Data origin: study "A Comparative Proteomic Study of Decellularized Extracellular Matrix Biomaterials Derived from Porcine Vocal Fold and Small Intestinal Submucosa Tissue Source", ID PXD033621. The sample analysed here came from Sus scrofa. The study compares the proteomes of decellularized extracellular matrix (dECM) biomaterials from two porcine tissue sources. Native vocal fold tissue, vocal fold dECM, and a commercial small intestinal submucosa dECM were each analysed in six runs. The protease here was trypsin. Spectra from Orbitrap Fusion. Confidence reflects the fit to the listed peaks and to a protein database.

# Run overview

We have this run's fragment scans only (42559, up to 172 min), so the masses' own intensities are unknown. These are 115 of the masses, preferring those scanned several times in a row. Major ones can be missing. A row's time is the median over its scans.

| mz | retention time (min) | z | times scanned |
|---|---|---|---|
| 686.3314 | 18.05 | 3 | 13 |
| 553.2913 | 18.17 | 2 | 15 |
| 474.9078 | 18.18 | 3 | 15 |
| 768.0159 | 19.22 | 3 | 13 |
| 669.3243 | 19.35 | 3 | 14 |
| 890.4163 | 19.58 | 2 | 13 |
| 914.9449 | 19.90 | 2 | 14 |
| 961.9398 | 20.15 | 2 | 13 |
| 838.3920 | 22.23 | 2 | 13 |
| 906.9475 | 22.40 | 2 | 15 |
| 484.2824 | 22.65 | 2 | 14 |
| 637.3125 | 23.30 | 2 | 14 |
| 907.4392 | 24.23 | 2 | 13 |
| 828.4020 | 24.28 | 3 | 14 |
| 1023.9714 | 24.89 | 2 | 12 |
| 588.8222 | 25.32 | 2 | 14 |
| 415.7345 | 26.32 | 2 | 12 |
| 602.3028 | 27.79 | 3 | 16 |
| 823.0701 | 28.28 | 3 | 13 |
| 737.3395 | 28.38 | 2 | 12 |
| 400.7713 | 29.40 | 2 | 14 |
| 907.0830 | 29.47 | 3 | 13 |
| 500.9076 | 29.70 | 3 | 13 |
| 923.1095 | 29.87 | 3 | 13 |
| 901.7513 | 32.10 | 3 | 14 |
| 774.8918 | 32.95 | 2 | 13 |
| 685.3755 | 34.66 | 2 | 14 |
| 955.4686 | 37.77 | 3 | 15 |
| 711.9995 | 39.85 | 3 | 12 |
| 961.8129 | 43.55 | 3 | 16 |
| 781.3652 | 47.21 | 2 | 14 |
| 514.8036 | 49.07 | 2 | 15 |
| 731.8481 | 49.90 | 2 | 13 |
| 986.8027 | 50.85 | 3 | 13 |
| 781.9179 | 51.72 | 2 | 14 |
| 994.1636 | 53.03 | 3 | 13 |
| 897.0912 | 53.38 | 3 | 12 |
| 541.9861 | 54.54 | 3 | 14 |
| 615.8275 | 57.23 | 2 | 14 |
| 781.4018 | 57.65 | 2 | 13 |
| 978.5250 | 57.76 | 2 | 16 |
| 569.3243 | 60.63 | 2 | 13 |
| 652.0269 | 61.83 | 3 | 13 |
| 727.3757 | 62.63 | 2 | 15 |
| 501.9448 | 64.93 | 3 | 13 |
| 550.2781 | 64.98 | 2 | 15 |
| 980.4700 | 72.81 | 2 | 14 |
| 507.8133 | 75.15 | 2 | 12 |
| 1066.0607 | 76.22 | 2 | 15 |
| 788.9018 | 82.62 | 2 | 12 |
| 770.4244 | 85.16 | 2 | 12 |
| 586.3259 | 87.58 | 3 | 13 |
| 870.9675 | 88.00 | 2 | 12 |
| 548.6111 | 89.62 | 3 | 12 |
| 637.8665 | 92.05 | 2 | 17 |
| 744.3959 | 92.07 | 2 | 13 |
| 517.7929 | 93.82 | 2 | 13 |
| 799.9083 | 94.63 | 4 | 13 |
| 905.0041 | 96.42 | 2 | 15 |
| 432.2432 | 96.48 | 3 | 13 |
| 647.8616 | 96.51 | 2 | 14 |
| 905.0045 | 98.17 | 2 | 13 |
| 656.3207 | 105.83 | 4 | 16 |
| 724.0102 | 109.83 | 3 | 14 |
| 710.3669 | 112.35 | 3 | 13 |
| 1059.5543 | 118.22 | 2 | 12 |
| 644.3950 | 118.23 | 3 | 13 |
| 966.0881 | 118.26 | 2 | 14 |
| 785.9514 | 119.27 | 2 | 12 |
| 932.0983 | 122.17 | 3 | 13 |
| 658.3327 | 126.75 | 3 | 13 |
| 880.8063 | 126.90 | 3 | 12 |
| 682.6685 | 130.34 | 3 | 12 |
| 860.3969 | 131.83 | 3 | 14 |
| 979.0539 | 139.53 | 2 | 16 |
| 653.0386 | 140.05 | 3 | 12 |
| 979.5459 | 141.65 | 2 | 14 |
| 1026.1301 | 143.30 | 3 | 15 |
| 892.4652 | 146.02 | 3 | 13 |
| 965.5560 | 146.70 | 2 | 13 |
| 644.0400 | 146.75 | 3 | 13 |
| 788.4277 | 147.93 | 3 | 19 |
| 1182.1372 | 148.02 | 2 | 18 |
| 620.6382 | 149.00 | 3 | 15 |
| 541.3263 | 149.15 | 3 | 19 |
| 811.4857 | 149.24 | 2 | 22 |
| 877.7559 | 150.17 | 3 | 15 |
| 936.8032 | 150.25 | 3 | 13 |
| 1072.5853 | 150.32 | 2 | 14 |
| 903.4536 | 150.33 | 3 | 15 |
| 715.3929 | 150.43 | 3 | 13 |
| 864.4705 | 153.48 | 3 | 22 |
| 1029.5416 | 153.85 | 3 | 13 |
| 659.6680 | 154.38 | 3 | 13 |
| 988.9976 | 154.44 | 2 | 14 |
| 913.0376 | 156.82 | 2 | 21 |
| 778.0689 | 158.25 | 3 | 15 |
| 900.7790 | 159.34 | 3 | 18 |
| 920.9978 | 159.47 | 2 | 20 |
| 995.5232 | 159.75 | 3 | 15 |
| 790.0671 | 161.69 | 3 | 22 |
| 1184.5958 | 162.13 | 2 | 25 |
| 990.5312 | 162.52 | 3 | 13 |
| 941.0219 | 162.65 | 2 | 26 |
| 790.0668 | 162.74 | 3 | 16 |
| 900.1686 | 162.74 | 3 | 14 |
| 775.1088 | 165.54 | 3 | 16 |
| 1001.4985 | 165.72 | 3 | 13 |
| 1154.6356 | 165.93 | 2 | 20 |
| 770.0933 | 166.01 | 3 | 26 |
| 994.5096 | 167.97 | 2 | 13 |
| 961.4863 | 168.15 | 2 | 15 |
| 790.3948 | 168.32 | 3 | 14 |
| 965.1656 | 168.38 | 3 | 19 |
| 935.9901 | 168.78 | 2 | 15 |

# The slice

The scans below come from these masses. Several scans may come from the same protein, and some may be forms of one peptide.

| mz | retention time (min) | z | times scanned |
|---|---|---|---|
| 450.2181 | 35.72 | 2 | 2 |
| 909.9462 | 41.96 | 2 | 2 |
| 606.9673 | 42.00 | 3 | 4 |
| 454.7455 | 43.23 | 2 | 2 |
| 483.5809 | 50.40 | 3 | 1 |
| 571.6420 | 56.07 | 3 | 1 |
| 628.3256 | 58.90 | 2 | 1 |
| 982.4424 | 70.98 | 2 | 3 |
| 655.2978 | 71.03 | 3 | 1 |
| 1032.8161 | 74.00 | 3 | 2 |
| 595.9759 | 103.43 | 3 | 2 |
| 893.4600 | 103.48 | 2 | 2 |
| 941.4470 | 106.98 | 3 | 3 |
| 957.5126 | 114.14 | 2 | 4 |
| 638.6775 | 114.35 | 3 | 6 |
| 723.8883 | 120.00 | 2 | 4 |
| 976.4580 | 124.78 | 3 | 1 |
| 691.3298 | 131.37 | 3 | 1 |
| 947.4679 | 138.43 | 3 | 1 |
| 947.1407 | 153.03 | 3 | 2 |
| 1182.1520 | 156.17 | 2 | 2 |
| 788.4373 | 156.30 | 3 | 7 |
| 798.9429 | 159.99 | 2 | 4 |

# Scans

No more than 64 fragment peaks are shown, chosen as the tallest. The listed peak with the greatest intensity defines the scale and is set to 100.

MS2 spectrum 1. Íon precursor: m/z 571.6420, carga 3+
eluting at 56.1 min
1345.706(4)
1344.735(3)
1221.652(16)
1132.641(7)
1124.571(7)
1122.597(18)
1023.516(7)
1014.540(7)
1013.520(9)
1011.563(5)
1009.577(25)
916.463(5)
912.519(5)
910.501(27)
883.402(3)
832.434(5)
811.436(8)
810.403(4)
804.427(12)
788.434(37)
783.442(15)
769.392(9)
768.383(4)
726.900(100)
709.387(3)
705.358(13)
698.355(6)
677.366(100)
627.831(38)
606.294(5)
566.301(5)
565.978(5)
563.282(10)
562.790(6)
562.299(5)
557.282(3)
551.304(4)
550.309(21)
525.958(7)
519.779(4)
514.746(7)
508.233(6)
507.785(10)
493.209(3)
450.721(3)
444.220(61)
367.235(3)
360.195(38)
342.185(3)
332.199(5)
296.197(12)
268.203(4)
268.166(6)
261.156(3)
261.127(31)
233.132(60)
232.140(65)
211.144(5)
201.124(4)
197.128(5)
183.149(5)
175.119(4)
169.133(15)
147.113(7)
Peak annotations: y1 +R at 175.119, y2 +G at 232.140, y4 +PD at 444.220, y8++ at 450.721, y9++ +Q at 514.746, y11++ +LL at 627.831, y12++ +V at 677.366, y13++ +V at 726.900, y14++ +L at 783.442, b2 +M(ox)L at 261.127, b3 +V at 360.195, y8-NH3 at 883.402, b2-CH4SO at 197.128, b3-CH4SO at 296.197, b3-H2O at 342.185, a2 at 233.132, a3 at 332.199, p-CH4SO+++ at 550.309
What it could be:
1) M(ox)LVVLLQANRDPDGR - 99%
From: Annexin (ANXA5, A0A8D0QF74)

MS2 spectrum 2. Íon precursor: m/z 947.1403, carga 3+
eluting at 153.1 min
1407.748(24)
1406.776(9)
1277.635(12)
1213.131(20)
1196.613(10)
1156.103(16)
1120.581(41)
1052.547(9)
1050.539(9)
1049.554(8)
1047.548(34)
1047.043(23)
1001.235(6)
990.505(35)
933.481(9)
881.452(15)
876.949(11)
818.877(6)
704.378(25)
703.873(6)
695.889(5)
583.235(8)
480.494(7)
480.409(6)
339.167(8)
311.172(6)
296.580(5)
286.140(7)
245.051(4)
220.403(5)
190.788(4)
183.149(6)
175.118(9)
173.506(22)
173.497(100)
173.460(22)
Peak annotations: y1 +R at 175.118, y7 at 881.452, y14++ at 876.949, y15++ +L at 933.481, y16++ +N at 990.505, y17++ +L at 1047.043, y18++ +F at 1120.581, y19++ +A at 1156.103, y20++ +N at 1213.131, y21++ +E at 1277.635, b3 +GDL at 286.140, y13-NH3++ at 818.877, b6-NH3 at 583.235, y17++ 13C at 1047.548
What it could be:
1) GDLENAFLNLVQC(cm)IQNKPLYFADR - 90%
From: Annexin A2 (ANXA2, P19620)

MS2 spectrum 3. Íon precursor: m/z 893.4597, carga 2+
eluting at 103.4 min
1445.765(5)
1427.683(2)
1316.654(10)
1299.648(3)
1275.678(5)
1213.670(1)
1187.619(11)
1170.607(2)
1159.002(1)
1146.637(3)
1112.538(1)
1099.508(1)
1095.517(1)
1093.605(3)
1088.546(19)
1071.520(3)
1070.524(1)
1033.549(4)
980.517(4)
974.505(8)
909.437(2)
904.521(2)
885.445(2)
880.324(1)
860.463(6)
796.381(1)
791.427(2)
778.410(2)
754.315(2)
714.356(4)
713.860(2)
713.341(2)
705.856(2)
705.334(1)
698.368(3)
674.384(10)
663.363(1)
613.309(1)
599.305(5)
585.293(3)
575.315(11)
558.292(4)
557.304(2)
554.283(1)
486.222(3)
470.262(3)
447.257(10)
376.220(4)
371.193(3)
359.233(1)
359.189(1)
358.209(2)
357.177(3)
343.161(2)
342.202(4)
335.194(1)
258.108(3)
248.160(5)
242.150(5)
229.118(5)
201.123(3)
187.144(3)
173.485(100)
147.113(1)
Peak annotations: y1 +K at 147.113, y2 +T at 248.160, y3 +Q at 376.220, y4 +A at 447.257, y5 +Q at 575.315, y6 +V at 674.384, y7 +W at 860.463, y8 +N at 974.505, y9 +N at 1088.546, y10 +V at 1187.619, y11 +E at 1316.654, b2 +LD at 229.118, b3 +L at 342.202, b4 +Q at 470.262, b5 +E at 599.305, b6 +V at 698.368, b9 +NNW at 1112.538, y3-H2O at 358.209, y3-NH3 at 359.189, y5-H2O at 557.304, y5-NH3 at 558.292, y9-NH3 at 1071.520, y12-NH3 at 1427.683, y12-H2O++ at 713.860, y12-NH3++ at 714.356, b8-NH3 at 909.437, b9-NH3 at 1095.517, a2 at 201.123, LQ internal at 242.150, QE internal at 258.108, EVN internal at 343.161, DLQ internal at 357.177, LQE internal at 371.193, DLQE internal at 486.222
What it could be:
1) LDLQEVNNWVQAQTK - 99%
From: Serpin family F member 1 (A0A8D1K1R0)

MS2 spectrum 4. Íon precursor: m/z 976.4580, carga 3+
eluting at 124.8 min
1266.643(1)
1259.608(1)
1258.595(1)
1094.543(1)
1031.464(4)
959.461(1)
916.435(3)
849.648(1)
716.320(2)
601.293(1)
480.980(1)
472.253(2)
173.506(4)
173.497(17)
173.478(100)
Peak annotations: y4 at 472.253, y5 +E at 601.293, y6 +D at 716.320, y8 +SL at 916.435, y9 +D at 1031.464, y11 +NL at 1258.595, b9 at 1094.543, b11 +AT at 1266.643, y11 13C at 1259.608
What it could be:
1) YPNKYESVIATLC(cm)ENLDSLDEPEAR - 90%
From: a variant or close relative of AP complex subunit beta (AP2B1, A0A8D1RIH7)

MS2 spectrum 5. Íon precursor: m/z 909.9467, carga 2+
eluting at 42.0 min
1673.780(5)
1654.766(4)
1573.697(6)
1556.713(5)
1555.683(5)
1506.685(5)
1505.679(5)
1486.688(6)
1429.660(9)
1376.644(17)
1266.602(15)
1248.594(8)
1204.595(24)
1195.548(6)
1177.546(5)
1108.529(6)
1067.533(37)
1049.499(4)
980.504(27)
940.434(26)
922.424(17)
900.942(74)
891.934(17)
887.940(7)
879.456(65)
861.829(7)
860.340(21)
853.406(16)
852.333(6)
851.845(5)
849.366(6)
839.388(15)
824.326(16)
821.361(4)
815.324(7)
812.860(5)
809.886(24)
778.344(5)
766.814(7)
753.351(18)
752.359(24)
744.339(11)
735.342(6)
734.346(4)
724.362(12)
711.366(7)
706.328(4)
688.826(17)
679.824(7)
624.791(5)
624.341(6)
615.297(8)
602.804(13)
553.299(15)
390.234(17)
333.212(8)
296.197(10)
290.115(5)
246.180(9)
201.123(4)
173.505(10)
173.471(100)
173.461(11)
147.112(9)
Peak annotations: y1 +K at 147.112, y2 +V at 246.180, y3 +S at 333.212, y4 +G at 390.234, y5 +Y at 553.299, y6 +A at 624.341, y7 +S at 711.366, y9 +PA at 879.456, y10 +T at 980.504, y11 +S at 1067.533, y12 +H at 1204.595, y12++ at 602.804, y14 +GD at 1376.644, y14++ at 688.826, y15 +E at 1505.679, y15++ at 753.351, y16++ +L at 809.886, y17++ +S at 853.406, b2 +LS at 201.123, b6 at 615.297, b7 +H at 752.359, b8 +S at 839.388, b9 +T at 940.434, b11 +PA at 1108.529, b12 +S at 1195.548, b13 +A at 1266.602, b14 +Y at 1429.660, b15 +G at 1486.688, b16 +S at 1573.697, y14-H2O++ at 679.824, y15-H2O++ at 744.339, b3-H2O at 296.197, b7-H2O at 734.346, b9-H2O at 922.424, b12-H2O at 1177.546, b13-H2O at 1248.594, b13-H2O++ at 624.791, b14-H2O++ at 706.328, b16-H2O at 1555.683, b16-H2O++ at 778.344, b17-H2O at 1654.766, a7 at 724.362, p-H2O++ at 900.942, y15 13C at 1506.685
What it could be:
1) LSLEGDHSTPASAYGSVK - 99%
From: Annexin A2 (ANXA2, P19620)

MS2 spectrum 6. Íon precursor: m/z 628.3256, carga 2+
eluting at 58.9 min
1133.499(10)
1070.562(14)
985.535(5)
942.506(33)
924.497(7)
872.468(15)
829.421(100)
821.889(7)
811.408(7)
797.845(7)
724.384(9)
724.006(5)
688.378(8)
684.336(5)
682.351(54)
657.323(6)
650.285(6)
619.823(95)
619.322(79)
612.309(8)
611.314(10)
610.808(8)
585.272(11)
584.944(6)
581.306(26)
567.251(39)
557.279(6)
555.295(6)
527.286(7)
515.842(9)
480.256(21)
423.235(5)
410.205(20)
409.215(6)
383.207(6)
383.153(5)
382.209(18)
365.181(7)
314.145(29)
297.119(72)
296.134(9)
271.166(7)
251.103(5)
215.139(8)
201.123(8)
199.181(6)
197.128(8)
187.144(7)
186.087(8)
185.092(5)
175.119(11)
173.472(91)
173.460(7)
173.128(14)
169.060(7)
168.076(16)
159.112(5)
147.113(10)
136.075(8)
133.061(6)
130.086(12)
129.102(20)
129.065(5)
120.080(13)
Peak annotations: y1 +R at 175.119, y3 +FT at 423.235, y4 +G at 480.256, y5 +T at 581.306, y6 +T at 682.351, y7 +F at 829.421, y8 +I at 942.506, y9 +Q at 1070.562, b2 +QG at 186.087, b3 +Q at 314.145, y7-H2O at 811.408, y8-H2O at 924.497, y10-H2O++ at 555.295, b2-H2O at 168.076, b2-NH3 at 169.060, b3-H2O at 296.134, b3-NH3 at 297.119, b4-H2O at 409.215, b4-NH3 at 410.205, p-H2O++ at 619.322, imm F at 120.080, p-H2O++ 13C at 619.823
What it could be:
1) QGQIFTTGFTR - 99%
From: Coronin (A0A8D0UEE7)

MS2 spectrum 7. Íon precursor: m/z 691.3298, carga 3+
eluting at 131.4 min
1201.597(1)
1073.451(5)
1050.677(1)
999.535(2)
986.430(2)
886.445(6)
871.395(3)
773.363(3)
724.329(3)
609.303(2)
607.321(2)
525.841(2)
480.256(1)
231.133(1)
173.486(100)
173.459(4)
Peak annotations: y4 at 480.256, y5 +E at 609.303, y6 +D at 724.329, y7 +F at 871.395, y8 +D at 986.430, y9 +S at 1073.451, b7 at 773.363, b8 +L at 886.445, b9 +L at 999.535, b11 +SD at 1201.597
What it could be:
1) AGLRVC(cm)DLLSDFDEFSAR - 90%
From: Adenylosuccinate synthetase isozyme 1 (ADSS1, A4Z6H0)

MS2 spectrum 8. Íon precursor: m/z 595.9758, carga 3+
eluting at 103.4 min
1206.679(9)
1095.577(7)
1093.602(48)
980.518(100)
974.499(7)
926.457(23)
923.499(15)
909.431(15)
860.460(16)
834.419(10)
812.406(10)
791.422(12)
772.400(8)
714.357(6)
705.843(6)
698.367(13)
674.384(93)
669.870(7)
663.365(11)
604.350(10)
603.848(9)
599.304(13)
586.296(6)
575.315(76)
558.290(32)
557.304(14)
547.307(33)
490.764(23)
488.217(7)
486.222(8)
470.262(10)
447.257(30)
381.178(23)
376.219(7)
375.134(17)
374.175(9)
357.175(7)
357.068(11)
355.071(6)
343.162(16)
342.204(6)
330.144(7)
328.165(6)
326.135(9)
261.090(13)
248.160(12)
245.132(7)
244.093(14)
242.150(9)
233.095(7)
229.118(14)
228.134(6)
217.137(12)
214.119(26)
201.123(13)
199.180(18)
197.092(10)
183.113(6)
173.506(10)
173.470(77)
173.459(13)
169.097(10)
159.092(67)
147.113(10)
Same neutral mass as scan 3, at another charge and at about the same time. Recurring here: that scan's y1, y2, y3, y4, y5, y6, y7 and y8.
Peak annotations: y1 +K at 147.113, y2 +T at 248.160, y3 +Q at 376.219, y4 +A at 447.257, y5 +Q at 575.315, y6 +V at 674.384, y7 +W at 860.460, y8 +N at 974.499, b2 +LD at 229.118, b3 +L at 342.204, b4 +Q at 470.262, b5 +E at 599.304, b6 +V at 698.367, b7 +N at 812.406, b8 +N at 926.457, y5-H2O at 557.304, y5-NH3 at 558.290, y12-NH3++ at 714.357, b8-NH3 at 909.431, a2 at 201.123, VN internal at 214.119, VQ internal at 228.134, LQ internal at 242.150, EVN internal at 343.162, DLQ internal at 357.175, DLQE internal at 486.222, imm W at 159.092
What it could be:
1) LDLQEVNNWVQAQTK - 99%
From: Serpin family F member 1 (A0A8D1K1R0)

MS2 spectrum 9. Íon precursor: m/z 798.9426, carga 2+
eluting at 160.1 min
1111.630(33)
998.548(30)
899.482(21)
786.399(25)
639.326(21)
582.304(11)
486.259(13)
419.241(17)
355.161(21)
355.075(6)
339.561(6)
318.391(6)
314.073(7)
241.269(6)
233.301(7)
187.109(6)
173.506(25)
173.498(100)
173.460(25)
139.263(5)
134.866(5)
Peak annotations: y3 +PFR at 419.241, y4 +Y at 582.304, y5 +G at 639.326, y6 +F at 786.399, y7 +L at 899.482, y8 +V at 998.548, y9 +I at 1111.630, b5 at 486.259, b4-H2O at 355.161, a2 at 187.109
What it could be:
1) DVSAIIVLFGYPFR - 99%
From: Synaptophysin like 2 (SYPL2, A0A4X1TF57)

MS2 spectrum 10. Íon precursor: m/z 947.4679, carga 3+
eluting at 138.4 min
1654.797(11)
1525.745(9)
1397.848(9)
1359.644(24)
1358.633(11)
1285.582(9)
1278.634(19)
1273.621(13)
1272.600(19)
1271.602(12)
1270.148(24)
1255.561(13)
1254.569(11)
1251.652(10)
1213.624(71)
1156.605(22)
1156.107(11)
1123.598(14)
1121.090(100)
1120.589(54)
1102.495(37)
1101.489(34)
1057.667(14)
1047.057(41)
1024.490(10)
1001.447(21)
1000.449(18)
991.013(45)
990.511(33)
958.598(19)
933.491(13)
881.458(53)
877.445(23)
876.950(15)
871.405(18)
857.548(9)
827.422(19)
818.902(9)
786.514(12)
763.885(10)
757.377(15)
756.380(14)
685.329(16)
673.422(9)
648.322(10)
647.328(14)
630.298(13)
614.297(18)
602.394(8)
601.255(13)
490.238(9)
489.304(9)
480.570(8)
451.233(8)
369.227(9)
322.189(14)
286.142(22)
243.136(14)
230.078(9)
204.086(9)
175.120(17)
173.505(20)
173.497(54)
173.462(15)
Against scan 2, this peptide measures about 0.98 Da heavier. The peaks in common include that scan's y1, y7, y14++, y15++, y16++, y17++, y18++ and y19++. Shifted by that mass, divided by the ion's charge: that scan's y20++ to 1213.624.
Peak annotations: y1 +R at 175.120, y7 at 881.458, y9 +NK at 1123.598, y10 +Q at 1251.652, y12 +C(cm)I at 1525.745, y13++ +Q at 827.422, y14++ +V at 876.950, y15++ +L at 933.491, y16++ +N at 990.511, y17++ +L at 1047.057, y18++ +F at 1120.589, y19++ +A at 1156.107, y20++ +N(deam) at 1213.624, b3 +GDL at 286.142, b6 +EN(deam)A at 601.255, y13-NH3++ at 818.902, y14++ 13C at 877.445, y16++ 13C at 991.013, y18++ 13C at 1121.090, y19++ 13C at 1156.605
What it could be:
1) GDLEN(deam)AFLNLVQC(cm)IQNKPLYFADR - 98%
From: Annexin A2 (ANXA2, P19620)

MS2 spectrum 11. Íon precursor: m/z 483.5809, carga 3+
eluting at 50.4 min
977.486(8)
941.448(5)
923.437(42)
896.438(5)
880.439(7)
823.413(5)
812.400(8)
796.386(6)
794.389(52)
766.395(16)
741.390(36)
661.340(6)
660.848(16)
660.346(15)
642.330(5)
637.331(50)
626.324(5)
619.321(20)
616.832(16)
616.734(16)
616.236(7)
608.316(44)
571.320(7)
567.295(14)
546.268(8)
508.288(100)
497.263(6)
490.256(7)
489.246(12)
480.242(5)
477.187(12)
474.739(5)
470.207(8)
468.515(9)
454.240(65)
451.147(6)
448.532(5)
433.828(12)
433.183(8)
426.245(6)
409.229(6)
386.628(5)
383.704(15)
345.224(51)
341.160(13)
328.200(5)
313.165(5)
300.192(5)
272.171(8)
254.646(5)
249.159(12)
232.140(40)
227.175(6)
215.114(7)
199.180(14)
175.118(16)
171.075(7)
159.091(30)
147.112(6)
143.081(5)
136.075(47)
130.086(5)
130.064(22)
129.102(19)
Peak annotations: y1 +R at 175.118, y2 +G at 232.140, y3 +I at 345.224, y4 +Y at 508.288, y4++ at 254.646, y5 +E at 637.331, y6 +W at 823.413, y7 +G at 880.439, y8 +P at 977.486, y8++ at 489.246, y9++ +R at 567.295, y10++ +V at 616.832, y11++ +S at 660.346, b6 at 626.324, b7 +W at 812.400, b8 +E at 941.448, y2-NH3 at 215.114, y3-NH3 at 328.200, y5-H2O at 619.321, y8-H2O++ at 480.242, b4-H2O at 454.240, b6-H2O at 608.316, b7-H2O at 794.389, b8-H2O at 923.437, PGW internal at 341.160, PGWE internal at 470.207, RPGW internal at 497.263, imm Y at 136.075, imm W at 159.091, y11++ 13C at 660.848
What it could be:
1) ESVRPGWEYIGR - 99%
From: Hedgehog acyltransferase like (HHATL, A0A8D0W508)

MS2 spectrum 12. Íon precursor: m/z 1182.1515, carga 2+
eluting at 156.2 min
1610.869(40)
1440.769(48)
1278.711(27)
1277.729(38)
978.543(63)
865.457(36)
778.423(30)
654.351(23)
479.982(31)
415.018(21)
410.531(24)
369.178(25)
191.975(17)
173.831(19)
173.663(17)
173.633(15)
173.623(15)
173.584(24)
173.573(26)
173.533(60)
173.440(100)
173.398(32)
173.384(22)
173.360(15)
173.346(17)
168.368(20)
Peak annotations: y8 at 778.423, y9 +S at 865.457, y10 +L at 978.543, y13 +SLV at 1277.729, b7 at 654.351, PAAE internal at 369.178
What it could be:
1) TALPAAEVGLYSLVLSGALAYAGR - 90%
From: Hedgehog acyltransferase like (HHATL, A0A8D0W508)

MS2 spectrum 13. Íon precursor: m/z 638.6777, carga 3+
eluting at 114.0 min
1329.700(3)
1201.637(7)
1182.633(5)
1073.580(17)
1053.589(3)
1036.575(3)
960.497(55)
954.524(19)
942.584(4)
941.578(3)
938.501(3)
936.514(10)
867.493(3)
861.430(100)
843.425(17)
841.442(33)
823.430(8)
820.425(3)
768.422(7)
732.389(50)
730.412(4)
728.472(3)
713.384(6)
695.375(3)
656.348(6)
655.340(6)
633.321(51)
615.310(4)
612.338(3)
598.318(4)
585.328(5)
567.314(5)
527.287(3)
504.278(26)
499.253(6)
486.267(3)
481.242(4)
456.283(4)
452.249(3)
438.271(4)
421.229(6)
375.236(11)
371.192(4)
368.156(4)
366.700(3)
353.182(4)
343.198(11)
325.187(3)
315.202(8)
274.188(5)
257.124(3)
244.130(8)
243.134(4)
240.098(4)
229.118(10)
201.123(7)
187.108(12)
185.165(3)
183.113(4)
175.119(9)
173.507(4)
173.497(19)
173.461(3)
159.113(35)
Peak annotations: y1 +R at 175.119, y2 +V at 274.188, y3 +T at 375.236, y4 +E at 504.278, y5 +E at 633.321, y6 +V at 732.389, y6++ at 366.700, y7 +E at 861.430, y8 +V at 960.497, y9 +L at 1073.580, y10 +Q at 1201.637, y11 +Q at 1329.700, b2 +SV at 187.108, b3 +G at 244.130, b4 +V at 343.198, b5 +L at 456.283, b6 +E at 585.328, b7 +Q at 713.384, b8 +Q at 841.442, b9 +L at 954.524, b10 +V at 1053.589, b11 +E at 1182.633, y4-H2O at 486.267, y5-H2O at 615.310, y7-H2O at 843.425, y11-H2O++ at 656.348, b4-H2O at 325.187, b5-H2O at 438.271, b6-H2O at 567.314, b7-H2O at 695.375, b8-H2O at 823.430, b9-H2O at 936.514, b10-NH3 at 1036.575, a2 at 159.113, a4 at 315.202, TV-H2O internal at 183.113, TV internal at 201.123, VE internal at 229.118, LE internal at 243.134, QQ internal at 257.124, LEQ-H2O internal at 353.182, LEQ internal at 371.192, LEQQ internal at 499.253
What it could be:
1) SVGVLEQQLVEVEETVR - 99%
From: Tripartite motif-containing protein 72 (MG53, A0A1W6R2B4)

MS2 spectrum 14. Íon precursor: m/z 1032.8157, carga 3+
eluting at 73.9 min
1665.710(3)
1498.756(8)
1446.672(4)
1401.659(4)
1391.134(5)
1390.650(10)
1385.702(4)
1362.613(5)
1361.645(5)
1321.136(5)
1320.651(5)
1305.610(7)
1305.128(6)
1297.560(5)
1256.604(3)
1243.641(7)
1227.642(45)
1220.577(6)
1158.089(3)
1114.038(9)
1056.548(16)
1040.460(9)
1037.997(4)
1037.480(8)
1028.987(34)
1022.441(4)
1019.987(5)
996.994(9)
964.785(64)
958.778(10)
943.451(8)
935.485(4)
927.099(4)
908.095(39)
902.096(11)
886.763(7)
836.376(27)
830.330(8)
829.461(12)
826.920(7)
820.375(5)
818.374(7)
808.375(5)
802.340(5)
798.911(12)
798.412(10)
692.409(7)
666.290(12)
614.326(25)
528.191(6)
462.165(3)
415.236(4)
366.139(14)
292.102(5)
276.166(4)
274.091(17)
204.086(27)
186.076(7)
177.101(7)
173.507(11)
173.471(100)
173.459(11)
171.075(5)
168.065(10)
Peak annotations: y2 +TR at 276.166, y6 at 692.409, y7 +H at 829.461, y7++ at 415.236, y11 at 1227.642, y11++ at 614.326, y13 +GT at 1385.702, y14 +P(ox) at 1498.756, y15++ +P at 798.412, y16++ +G at 826.920, y20++ at 1028.987, y22++ +GL at 1114.038, y26++ at 1305.128, y27++ +P(ox) at 1361.645, y28+++ +G at 927.099, y29++ +P(ox) at 1446.672, y29+++ at 964.785, b11 at 1040.460, b14 +P(ox)GS at 1297.560, y20-CH4SO++ at 996.994, y20-H2O++ at 1019.987, b11-H2O at 1022.441, a2 at 177.101, P(ox)GSM(ox)G internal at 462.165, y15++ 13C at 798.911
What it could be:
1) GFP(ox)GP(ox)P(ox)GPDGLP(ox)GSM(ox)GPP(ox)GTPSVDHGFLVTR - 40%
2) GFP(ox)GPP(ox)GP(ox)DGLP(ox)GSM(ox)GPP(ox)GTPSVDHGFLVTR - 25%
Too few site-determining ions to place the modification firmly.
From: Collagen type IV alpha 1 chain (COL4A1, A0A8D1P524), if the peptide is right

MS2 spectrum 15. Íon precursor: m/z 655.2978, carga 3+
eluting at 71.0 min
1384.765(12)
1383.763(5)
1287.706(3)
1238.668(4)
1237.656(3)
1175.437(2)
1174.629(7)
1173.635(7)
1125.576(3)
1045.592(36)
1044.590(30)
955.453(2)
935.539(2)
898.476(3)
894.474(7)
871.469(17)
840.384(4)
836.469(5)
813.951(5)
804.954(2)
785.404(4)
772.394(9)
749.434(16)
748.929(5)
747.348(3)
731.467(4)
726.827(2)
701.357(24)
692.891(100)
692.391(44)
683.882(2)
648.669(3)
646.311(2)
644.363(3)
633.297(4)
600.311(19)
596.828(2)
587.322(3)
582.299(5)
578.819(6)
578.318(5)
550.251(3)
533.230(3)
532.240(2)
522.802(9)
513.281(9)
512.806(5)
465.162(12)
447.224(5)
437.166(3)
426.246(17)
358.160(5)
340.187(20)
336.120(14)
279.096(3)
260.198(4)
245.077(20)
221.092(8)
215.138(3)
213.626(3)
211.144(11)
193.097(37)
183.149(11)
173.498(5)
Peak annotations: y4 at 426.246, y4++ at 213.626, y5 +S at 513.281, y6 +S at 600.311, y7 +T at 701.357, y8 +A at 772.394, b4 at 447.224, b5 +W at 633.297, b6 +N at 747.348, y6-H2O at 582.299, y11-H2O at 955.453
What it could be:
1) IGFEWNEDGGSATSSPGPR - 90%
From: Serpin family F member 1 (A0A8D1K1R0)

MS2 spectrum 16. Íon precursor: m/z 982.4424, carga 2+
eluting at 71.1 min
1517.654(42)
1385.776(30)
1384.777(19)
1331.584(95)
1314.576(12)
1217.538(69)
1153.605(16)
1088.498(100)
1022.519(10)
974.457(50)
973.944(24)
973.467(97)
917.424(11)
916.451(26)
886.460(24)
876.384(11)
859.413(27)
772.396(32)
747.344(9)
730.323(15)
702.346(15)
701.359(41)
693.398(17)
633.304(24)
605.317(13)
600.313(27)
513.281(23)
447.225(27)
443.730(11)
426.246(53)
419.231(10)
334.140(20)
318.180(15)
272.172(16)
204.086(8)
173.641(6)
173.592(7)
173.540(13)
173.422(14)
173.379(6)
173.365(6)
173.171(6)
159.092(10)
The same neutral mass as scan 15, at another charge and at about the same time. Shared peaks include that scan's b4, b5, b6, y4, y5, y6, y7 and y8.
Peak annotations: y2 +PR at 272.172, y4 +PG at 426.246, y5 +S at 513.281, y6 +S at 600.313, y7 +T at 701.359, y8 +A at 772.396, y10 +GS at 916.451, y11 +G at 973.467, y12 +D at 1088.498, y13 +E at 1217.538, y14 +N at 1331.584, y15 +W at 1517.654, b3 +IGF at 318.180, b4 +E at 447.225, b5 +W at 633.304, b6 +N at 747.344, b7 +E at 876.384, b6-NH3 at 730.323, a4 at 419.231, p-NH3++ at 973.944, GFE internal at 334.140, imm W at 159.092
What it could be:
1) IGFEWNEDGGSATSSPGPR - 99%
From: Serpin family F member 1 (A0A8D1K1R0)

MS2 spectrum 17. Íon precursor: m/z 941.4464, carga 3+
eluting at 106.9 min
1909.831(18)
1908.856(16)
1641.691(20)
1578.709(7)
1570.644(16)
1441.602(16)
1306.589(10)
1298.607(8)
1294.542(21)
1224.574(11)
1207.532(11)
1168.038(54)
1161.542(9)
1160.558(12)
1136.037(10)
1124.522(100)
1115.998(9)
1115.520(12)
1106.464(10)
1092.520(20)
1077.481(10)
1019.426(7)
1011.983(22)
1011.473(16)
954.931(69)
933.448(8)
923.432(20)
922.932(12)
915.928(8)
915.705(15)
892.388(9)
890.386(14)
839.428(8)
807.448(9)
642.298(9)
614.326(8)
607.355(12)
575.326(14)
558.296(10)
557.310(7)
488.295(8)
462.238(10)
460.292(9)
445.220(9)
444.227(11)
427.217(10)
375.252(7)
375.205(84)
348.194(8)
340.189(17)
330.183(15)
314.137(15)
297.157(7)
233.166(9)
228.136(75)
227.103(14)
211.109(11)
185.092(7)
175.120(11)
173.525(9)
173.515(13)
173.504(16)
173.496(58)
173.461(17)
Peak annotations: y1 +R at 175.120, y6 at 642.298, y8 +TM(ox) at 890.386, y9 +E at 1019.426, y10 +S at 1106.464, y12 +ST at 1294.542, y13 +F at 1441.602, y14 +E at 1570.644, y15 +A at 1641.691, y18 +PAV at 1908.856, y18++ at 954.931, y19++ +L at 1011.473, y21++ +PE at 1124.522, y22++ +S at 1168.038, y23++ +L at 1224.574, b2 +LN at 228.136, b3 +F at 375.205, b4 +L at 488.295, b5 +S at 575.326, y18-CH4SO++ at 922.932, y21-CH4SO++ at 1092.520, y21-H2O++ at 1115.520, y21-NH3++ at 1115.998, y22-CH4SO++ at 1136.037, b2-NH3 at 211.109, b5-H2O at 557.310, b5-NH3 at 558.296, a4 at 460.292, SP internal at 185.092, PE internal at 227.103, SPE internal at 314.137, FLS-H2O internal at 330.183, PEL internal at 340.189, FLS internal at 348.194, NFLS internal at 462.238, y18-CH4SO++ 13C at 923.432, y19++ 13C at 1011.983
What it could be:
1) LNFLSPELPAVAEFSTSETM(ox)GHSADR - 99%
From: Trifunctional enzyme subunit beta, mitochondrial (HADHB, A0A8D1Q0S6)

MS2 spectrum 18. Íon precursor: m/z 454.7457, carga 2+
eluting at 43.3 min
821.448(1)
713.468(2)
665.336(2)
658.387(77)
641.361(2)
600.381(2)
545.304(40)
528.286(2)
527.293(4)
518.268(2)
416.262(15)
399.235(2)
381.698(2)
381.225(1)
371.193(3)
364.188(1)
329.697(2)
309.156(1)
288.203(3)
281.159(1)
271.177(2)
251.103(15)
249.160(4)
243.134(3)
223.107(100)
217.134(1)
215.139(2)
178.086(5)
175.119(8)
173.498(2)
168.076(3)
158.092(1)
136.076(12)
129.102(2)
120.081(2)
Peak annotations: y1 +R at 175.119, y2 +L at 288.203, y3 +Q at 416.262, y4 +E at 545.304, y5 +L at 658.387, y5++ at 329.697, y6 +Y at 821.448, b2 +SY at 251.103, b3 +L at 364.188, y1-NH3 at 158.092, y2-NH3 at 271.177, y3-NH3 at 399.235, y4-H2O at 527.293, y5-NH3 at 641.361, a2 at 223.107, LE-CO internal at 215.139, LE internal at 243.134, LEQ internal at 371.193, imm Y at 136.076
What it could be:
1) SYLEQLR - 99%
From: Tripartite motif-containing protein 72 (MG53, A0A1W6R2B4)

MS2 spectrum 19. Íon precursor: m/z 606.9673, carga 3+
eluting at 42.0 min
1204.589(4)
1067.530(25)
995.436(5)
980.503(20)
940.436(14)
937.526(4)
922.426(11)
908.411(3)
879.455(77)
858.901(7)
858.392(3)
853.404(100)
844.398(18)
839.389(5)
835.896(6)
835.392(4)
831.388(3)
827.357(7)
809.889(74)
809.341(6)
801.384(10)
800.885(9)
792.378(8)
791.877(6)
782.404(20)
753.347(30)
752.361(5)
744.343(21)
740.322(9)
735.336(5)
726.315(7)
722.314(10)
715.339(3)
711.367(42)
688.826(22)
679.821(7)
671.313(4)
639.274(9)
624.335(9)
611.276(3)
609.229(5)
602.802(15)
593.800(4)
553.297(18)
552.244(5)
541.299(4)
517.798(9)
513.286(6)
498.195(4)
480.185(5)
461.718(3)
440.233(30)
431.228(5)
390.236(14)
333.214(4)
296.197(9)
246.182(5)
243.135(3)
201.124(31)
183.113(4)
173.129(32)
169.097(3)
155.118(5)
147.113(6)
The same neutral mass as scan 5, at another charge and at about the same time. The peaks in common include that scan's y10, y11, y12, y12++, y14++, y15++, y16++ and y17++.
Peak annotations: y1 +K at 147.113, y2 +V at 246.182, y3 +S at 333.214, y4 +G at 390.236, y5 +Y at 553.297, y6 +A at 624.335, y7 +S at 711.367, y8 +A at 782.404, y9 +P at 879.455, y9++ at 440.233, y10 +T at 980.503, y11 +S at 1067.530, y12 +H at 1204.589, y12++ at 602.802, y14++ +GD at 688.826, y15++ +E at 753.347, y16++ +L at 809.889, y17++ +S at 853.404, b2 +LS at 201.124, b7 at 752.361, b8 +S at 839.389, b9 +T at 940.436, b14++ at 715.339, y9-H2O++ at 431.228, y12-H2O++ at 593.800, y14-H2O++ at 679.821, y15-H2O++ at 744.343, y16-H2O++ at 800.885, y17-H2O++ at 844.398, b2-H2O at 183.113, b3-H2O at 296.197, b9-H2O at 922.426, b9-H2O++ at 461.718, a2 at 173.129, PA internal at 169.097, LE internal at 243.135, y16-H2O++ 13C at 801.384
What it could be:
1) LSLEGDHSTPASAYGSVK - 99%
From: Annexin A2 (ANXA2, P19620)

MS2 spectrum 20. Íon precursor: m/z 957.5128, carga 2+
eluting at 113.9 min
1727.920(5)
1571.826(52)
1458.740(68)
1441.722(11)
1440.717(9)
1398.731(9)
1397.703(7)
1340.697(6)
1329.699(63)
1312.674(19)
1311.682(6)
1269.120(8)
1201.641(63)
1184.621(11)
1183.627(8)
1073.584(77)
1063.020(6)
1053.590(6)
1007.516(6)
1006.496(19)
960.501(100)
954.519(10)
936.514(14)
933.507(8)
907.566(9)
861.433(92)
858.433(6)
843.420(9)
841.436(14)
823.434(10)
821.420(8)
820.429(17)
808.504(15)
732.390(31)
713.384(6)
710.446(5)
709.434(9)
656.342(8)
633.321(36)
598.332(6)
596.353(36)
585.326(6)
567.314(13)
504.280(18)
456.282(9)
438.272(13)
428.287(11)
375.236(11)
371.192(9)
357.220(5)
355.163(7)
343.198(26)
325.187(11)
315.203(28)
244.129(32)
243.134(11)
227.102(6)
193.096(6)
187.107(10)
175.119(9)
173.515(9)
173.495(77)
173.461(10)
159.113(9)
The same neutral mass as scan 13, at another charge and at about the same time. Shared peaks include that scan's y4, y5, y6, y7, y8, y9, y10 and y11.
Peak annotations: y1 +R at 175.119, y3 +TV at 375.236, y4 +E at 504.280, y5 +E at 633.321, y6 +V at 732.390, y7 +E at 861.433, y8 +V at 960.501, y9 +L at 1073.584, y10 +Q at 1201.641, y11 +Q at 1329.699, y12 +E at 1458.740, y13 +L at 1571.826, y15 +GV at 1727.920, b2 +SV at 187.107, b3 +G at 244.129, b4 +V at 343.198, b5 +L at 456.282, b6 +E at 585.326, b7 +Q at 713.384, b8 +Q at 841.436, b9 +L at 954.519, b10 +V at 1053.590, y3-H2O at 357.220, y7-H2O at 843.420, y10-H2O at 1183.627, y10-NH3 at 1184.621, y11-H2O at 1311.682, y11-NH3 at 1312.674, y11-H2O++ at 656.342, y12-NH3 at 1441.722, b4-H2O at 325.187, b5-H2O at 438.272, b6-H2O at 567.314, b8-H2O at 823.434, b9-H2O at 936.514, a2 at 159.113, a4 at 315.203, a5 at 428.287, LE internal at 243.134, LEQ internal at 371.192
What it could be:
1) SVGVLEQQLVEVEETVR - 99%
From: Tripartite motif-containing protein 72 (MG53, A0A1W6R2B4)

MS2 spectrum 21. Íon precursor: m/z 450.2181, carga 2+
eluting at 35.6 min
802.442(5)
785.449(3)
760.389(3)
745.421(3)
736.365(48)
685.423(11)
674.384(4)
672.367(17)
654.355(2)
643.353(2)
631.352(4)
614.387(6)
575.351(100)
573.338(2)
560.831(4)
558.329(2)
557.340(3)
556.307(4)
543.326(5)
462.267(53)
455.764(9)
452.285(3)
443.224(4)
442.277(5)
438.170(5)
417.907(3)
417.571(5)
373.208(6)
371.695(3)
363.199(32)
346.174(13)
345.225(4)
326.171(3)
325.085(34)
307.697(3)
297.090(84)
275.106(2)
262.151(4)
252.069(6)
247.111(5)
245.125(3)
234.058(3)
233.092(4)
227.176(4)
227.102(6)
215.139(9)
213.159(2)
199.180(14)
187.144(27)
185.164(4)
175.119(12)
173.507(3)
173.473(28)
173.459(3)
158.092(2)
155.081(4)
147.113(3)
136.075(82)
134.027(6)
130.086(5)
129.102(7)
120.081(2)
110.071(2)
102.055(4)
Peak annotations: y1 +R at 175.119, y2 +S at 262.151, y3 +T at 363.199, y4 +V at 462.267, y5 +L at 575.351, y6 +C(cm) at 736.365, b2 +YC(cm) at 325.085, b3 +L at 438.170, y1-NH3 at 158.092, y2-NH3 at 245.125, y3-NH3 at 346.174, y5-H2O at 557.340, y5-NH3 at 558.329, a2 at 297.090, LV-CO internal at 185.164, LV internal at 213.159, C(cm)L-CO internal at 247.111, C(cm)L internal at 275.106, imm Y at 136.075
What it could be:
1) YC(cm)LVTSR - 98%
From: Tripartite motif-containing protein 72 (MG53, A0A1W6R2B4)

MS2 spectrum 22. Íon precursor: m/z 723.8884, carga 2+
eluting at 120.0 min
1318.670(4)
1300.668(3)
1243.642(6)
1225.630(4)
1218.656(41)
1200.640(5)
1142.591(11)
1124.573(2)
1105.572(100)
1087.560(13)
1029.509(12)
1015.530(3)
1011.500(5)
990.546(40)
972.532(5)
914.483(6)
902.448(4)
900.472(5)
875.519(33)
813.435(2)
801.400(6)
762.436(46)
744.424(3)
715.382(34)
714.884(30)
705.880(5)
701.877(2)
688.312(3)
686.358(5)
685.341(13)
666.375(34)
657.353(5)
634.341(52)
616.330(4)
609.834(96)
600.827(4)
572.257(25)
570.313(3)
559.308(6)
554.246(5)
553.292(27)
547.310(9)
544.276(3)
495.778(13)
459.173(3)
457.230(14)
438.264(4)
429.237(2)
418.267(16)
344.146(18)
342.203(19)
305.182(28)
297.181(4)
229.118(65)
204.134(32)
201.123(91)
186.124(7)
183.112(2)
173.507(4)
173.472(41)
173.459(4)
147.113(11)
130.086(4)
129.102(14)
Peak annotations: y1 +K at 147.113, y2 +G at 204.134, y3 +T at 305.182, y4 +L at 418.267, y5 +E at 547.310, y6 +S at 634.341, y7 +K at 762.436, y8 +L at 875.519, y8++ at 438.264, y9 +D at 990.546, y9++ at 495.778, y10 +D at 1105.572, y10++ at 553.292, y11 +L at 1218.656, y11++ at 609.834, y12++ +L at 666.375, b2 +DL at 229.118, b3 +L at 342.203, b4 +D at 457.230, b5 +D at 572.257, b6 +L at 685.341, b7 +K at 813.435, b8 +S at 900.472, b9 +E at 1029.509, b10 +L at 1142.591, b11 +T at 1243.642, b12 +G at 1300.668, y1-H2O at 129.102, y1-NH3 at 130.086, y2-H2O at 186.124, y6-H2O at 616.330, y7-H2O at 744.424, y9-H2O at 972.532, y10-H2O at 1087.560, y11-H2O at 1200.640, y11-H2O++ at 600.827, b5-H2O at 554.246, b9-H2O at 1011.500, b11-H2O at 1225.630, a2 at 201.123, a4 at 429.237, p-H2O++ at 714.884, p-NH3++ at 715.382, LDD internal at 344.146
What it could be:
1) DLLDDLKSELTGK - 99%
From: Annexin (ANXA5, A0A8D0QF74)

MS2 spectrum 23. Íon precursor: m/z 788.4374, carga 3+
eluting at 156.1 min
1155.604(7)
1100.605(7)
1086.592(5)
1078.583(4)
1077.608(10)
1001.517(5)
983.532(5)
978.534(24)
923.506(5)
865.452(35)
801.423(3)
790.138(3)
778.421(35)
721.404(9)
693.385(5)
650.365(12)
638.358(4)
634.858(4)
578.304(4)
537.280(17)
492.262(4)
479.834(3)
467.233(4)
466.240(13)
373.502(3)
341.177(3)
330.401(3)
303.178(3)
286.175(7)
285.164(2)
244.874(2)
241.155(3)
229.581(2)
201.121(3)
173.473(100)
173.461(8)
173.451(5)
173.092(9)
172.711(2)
Same neutral mass as scan 12, at another charge and at about the same time. The peaks in common include that scan's y8, y9 and y10.
Peak annotations: y3 +AGR at 303.178, y4 +Y at 466.240, y5 +A at 537.280, y6 +L at 650.365, y7 +A at 721.404, y8 +G at 778.421, y9 +S at 865.452, y10 +L at 978.534, y11 +V at 1077.608, y21+++ at 693.385, b2 +TA at 173.092, b3 +L at 286.175, b10 at 923.506, b11 +Y at 1086.592, b12-H2O at 1155.604, SL internal at 201.121
What it could be:
1) TALPAAEVGLYSLVLSGALAYAGR - 99%
From: Hedgehog acyltransferase like (HHATL, A0A8D0W508)

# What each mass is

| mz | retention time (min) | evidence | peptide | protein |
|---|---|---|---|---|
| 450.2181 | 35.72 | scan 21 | YC(cm)LVTSR | MG53 |
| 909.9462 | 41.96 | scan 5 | LSLEGDHSTPASAYGSVK | ANXA2 |
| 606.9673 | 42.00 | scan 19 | LSLEGDHSTPASAYGSVK | ANXA2 |
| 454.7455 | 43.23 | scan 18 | SYLEQLR | MG53 |
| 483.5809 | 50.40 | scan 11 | ESVRPGWEYIGR | HHATL |
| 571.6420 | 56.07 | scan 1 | M(ox)LVVLLQANRDPDGR | ANXA5 |
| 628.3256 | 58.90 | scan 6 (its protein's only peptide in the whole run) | QGQIFTTGFTR | Coronin (A0A8D0UEE7) (rests on one peptide) |
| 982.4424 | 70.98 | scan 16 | IGFEWNEDGGSATSSPGPR | Serpin family F member 1 (A0A8D1K1R0) |
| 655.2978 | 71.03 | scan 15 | IGFEWNEDGGSATSSPGPR | Serpin family F member 1 (A0A8D1K1R0) |
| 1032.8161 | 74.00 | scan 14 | GFP(ox)GP(ox)P(ox)GPDGLP(ox)GSM(ox)GPP(ox)GTPSVDHGFLVTR (only a guess) | COL4A1, if the peptide is right |
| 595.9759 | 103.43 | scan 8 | LDLQEVNNWVQAQTK | Serpin family F member 1 (A0A8D1K1R0) |
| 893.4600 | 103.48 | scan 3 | LDLQEVNNWVQAQTK | Serpin family F member 1 (A0A8D1K1R0) |
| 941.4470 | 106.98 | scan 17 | LNFLSPELPAVAEFSTSETM(ox)GHSADR | HADHB |
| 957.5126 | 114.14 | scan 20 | SVGVLEQQLVEVEETVR | MG53 |
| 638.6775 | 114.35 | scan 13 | SVGVLEQQLVEVEETVR | MG53 |
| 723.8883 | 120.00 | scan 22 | DLLDDLKSELTGK | ANXA5 |
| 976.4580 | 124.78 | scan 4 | YPNKYESVIATLC(cm)ENLDSLDEPEAR | a variant or close relative of AP2B1 |
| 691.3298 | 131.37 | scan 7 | AGLRVC(cm)DLLSDFDEFSAR | ADSS1 |
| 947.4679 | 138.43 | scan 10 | GDLEN(deam)AFLNLVQC(cm)IQNKPLYFADR | ANXA2 |
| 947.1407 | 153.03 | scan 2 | GDLENAFLNLVQC(cm)IQNKPLYFADR | ANXA2 |
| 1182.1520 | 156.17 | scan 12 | TALPAAEVGLYSLVLSGALAYAGR | HHATL |
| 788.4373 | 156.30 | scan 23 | TALPAAEVGLYSLVLSGALAYAGR | HHATL |
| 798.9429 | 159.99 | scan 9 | DVSAIIVLFGYPFR | SYPL2 |

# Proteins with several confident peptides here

- Scans 1 and 22: 2 peptides of Annexin (ANXA5, A0A8D0QF74). These scans cover residues 64-76 and 152-166 of its 321 residues.
- Scans 2, 5, 10 and 19: 2 peptides of Annexin A2 (ANXA2, P19620). These scans cover residues 11-28 and 250-273 of its 339 residues.
- Scans 3, 8, 15 and 16: 2 peptides of Serpin family F member 1 (A0A8D1K1R0). These scans cover residues 205-219 and 390-408 of its 445 residues.
- Scans 11, 12 and 23: 2 peptides of Hedgehog acyltransferase like (HHATL, A0A8D0W508). These scans cover residues 41-64 and 81-92 of its 540 residues.
- Scans 13, 18, 20 and 21: 3 peptides of Tripartite motif-containing protein 72 (MG53, A0A1W6R2B4). These scans cover residues 150-166, 214-220 and 241-247 of its 478 residues.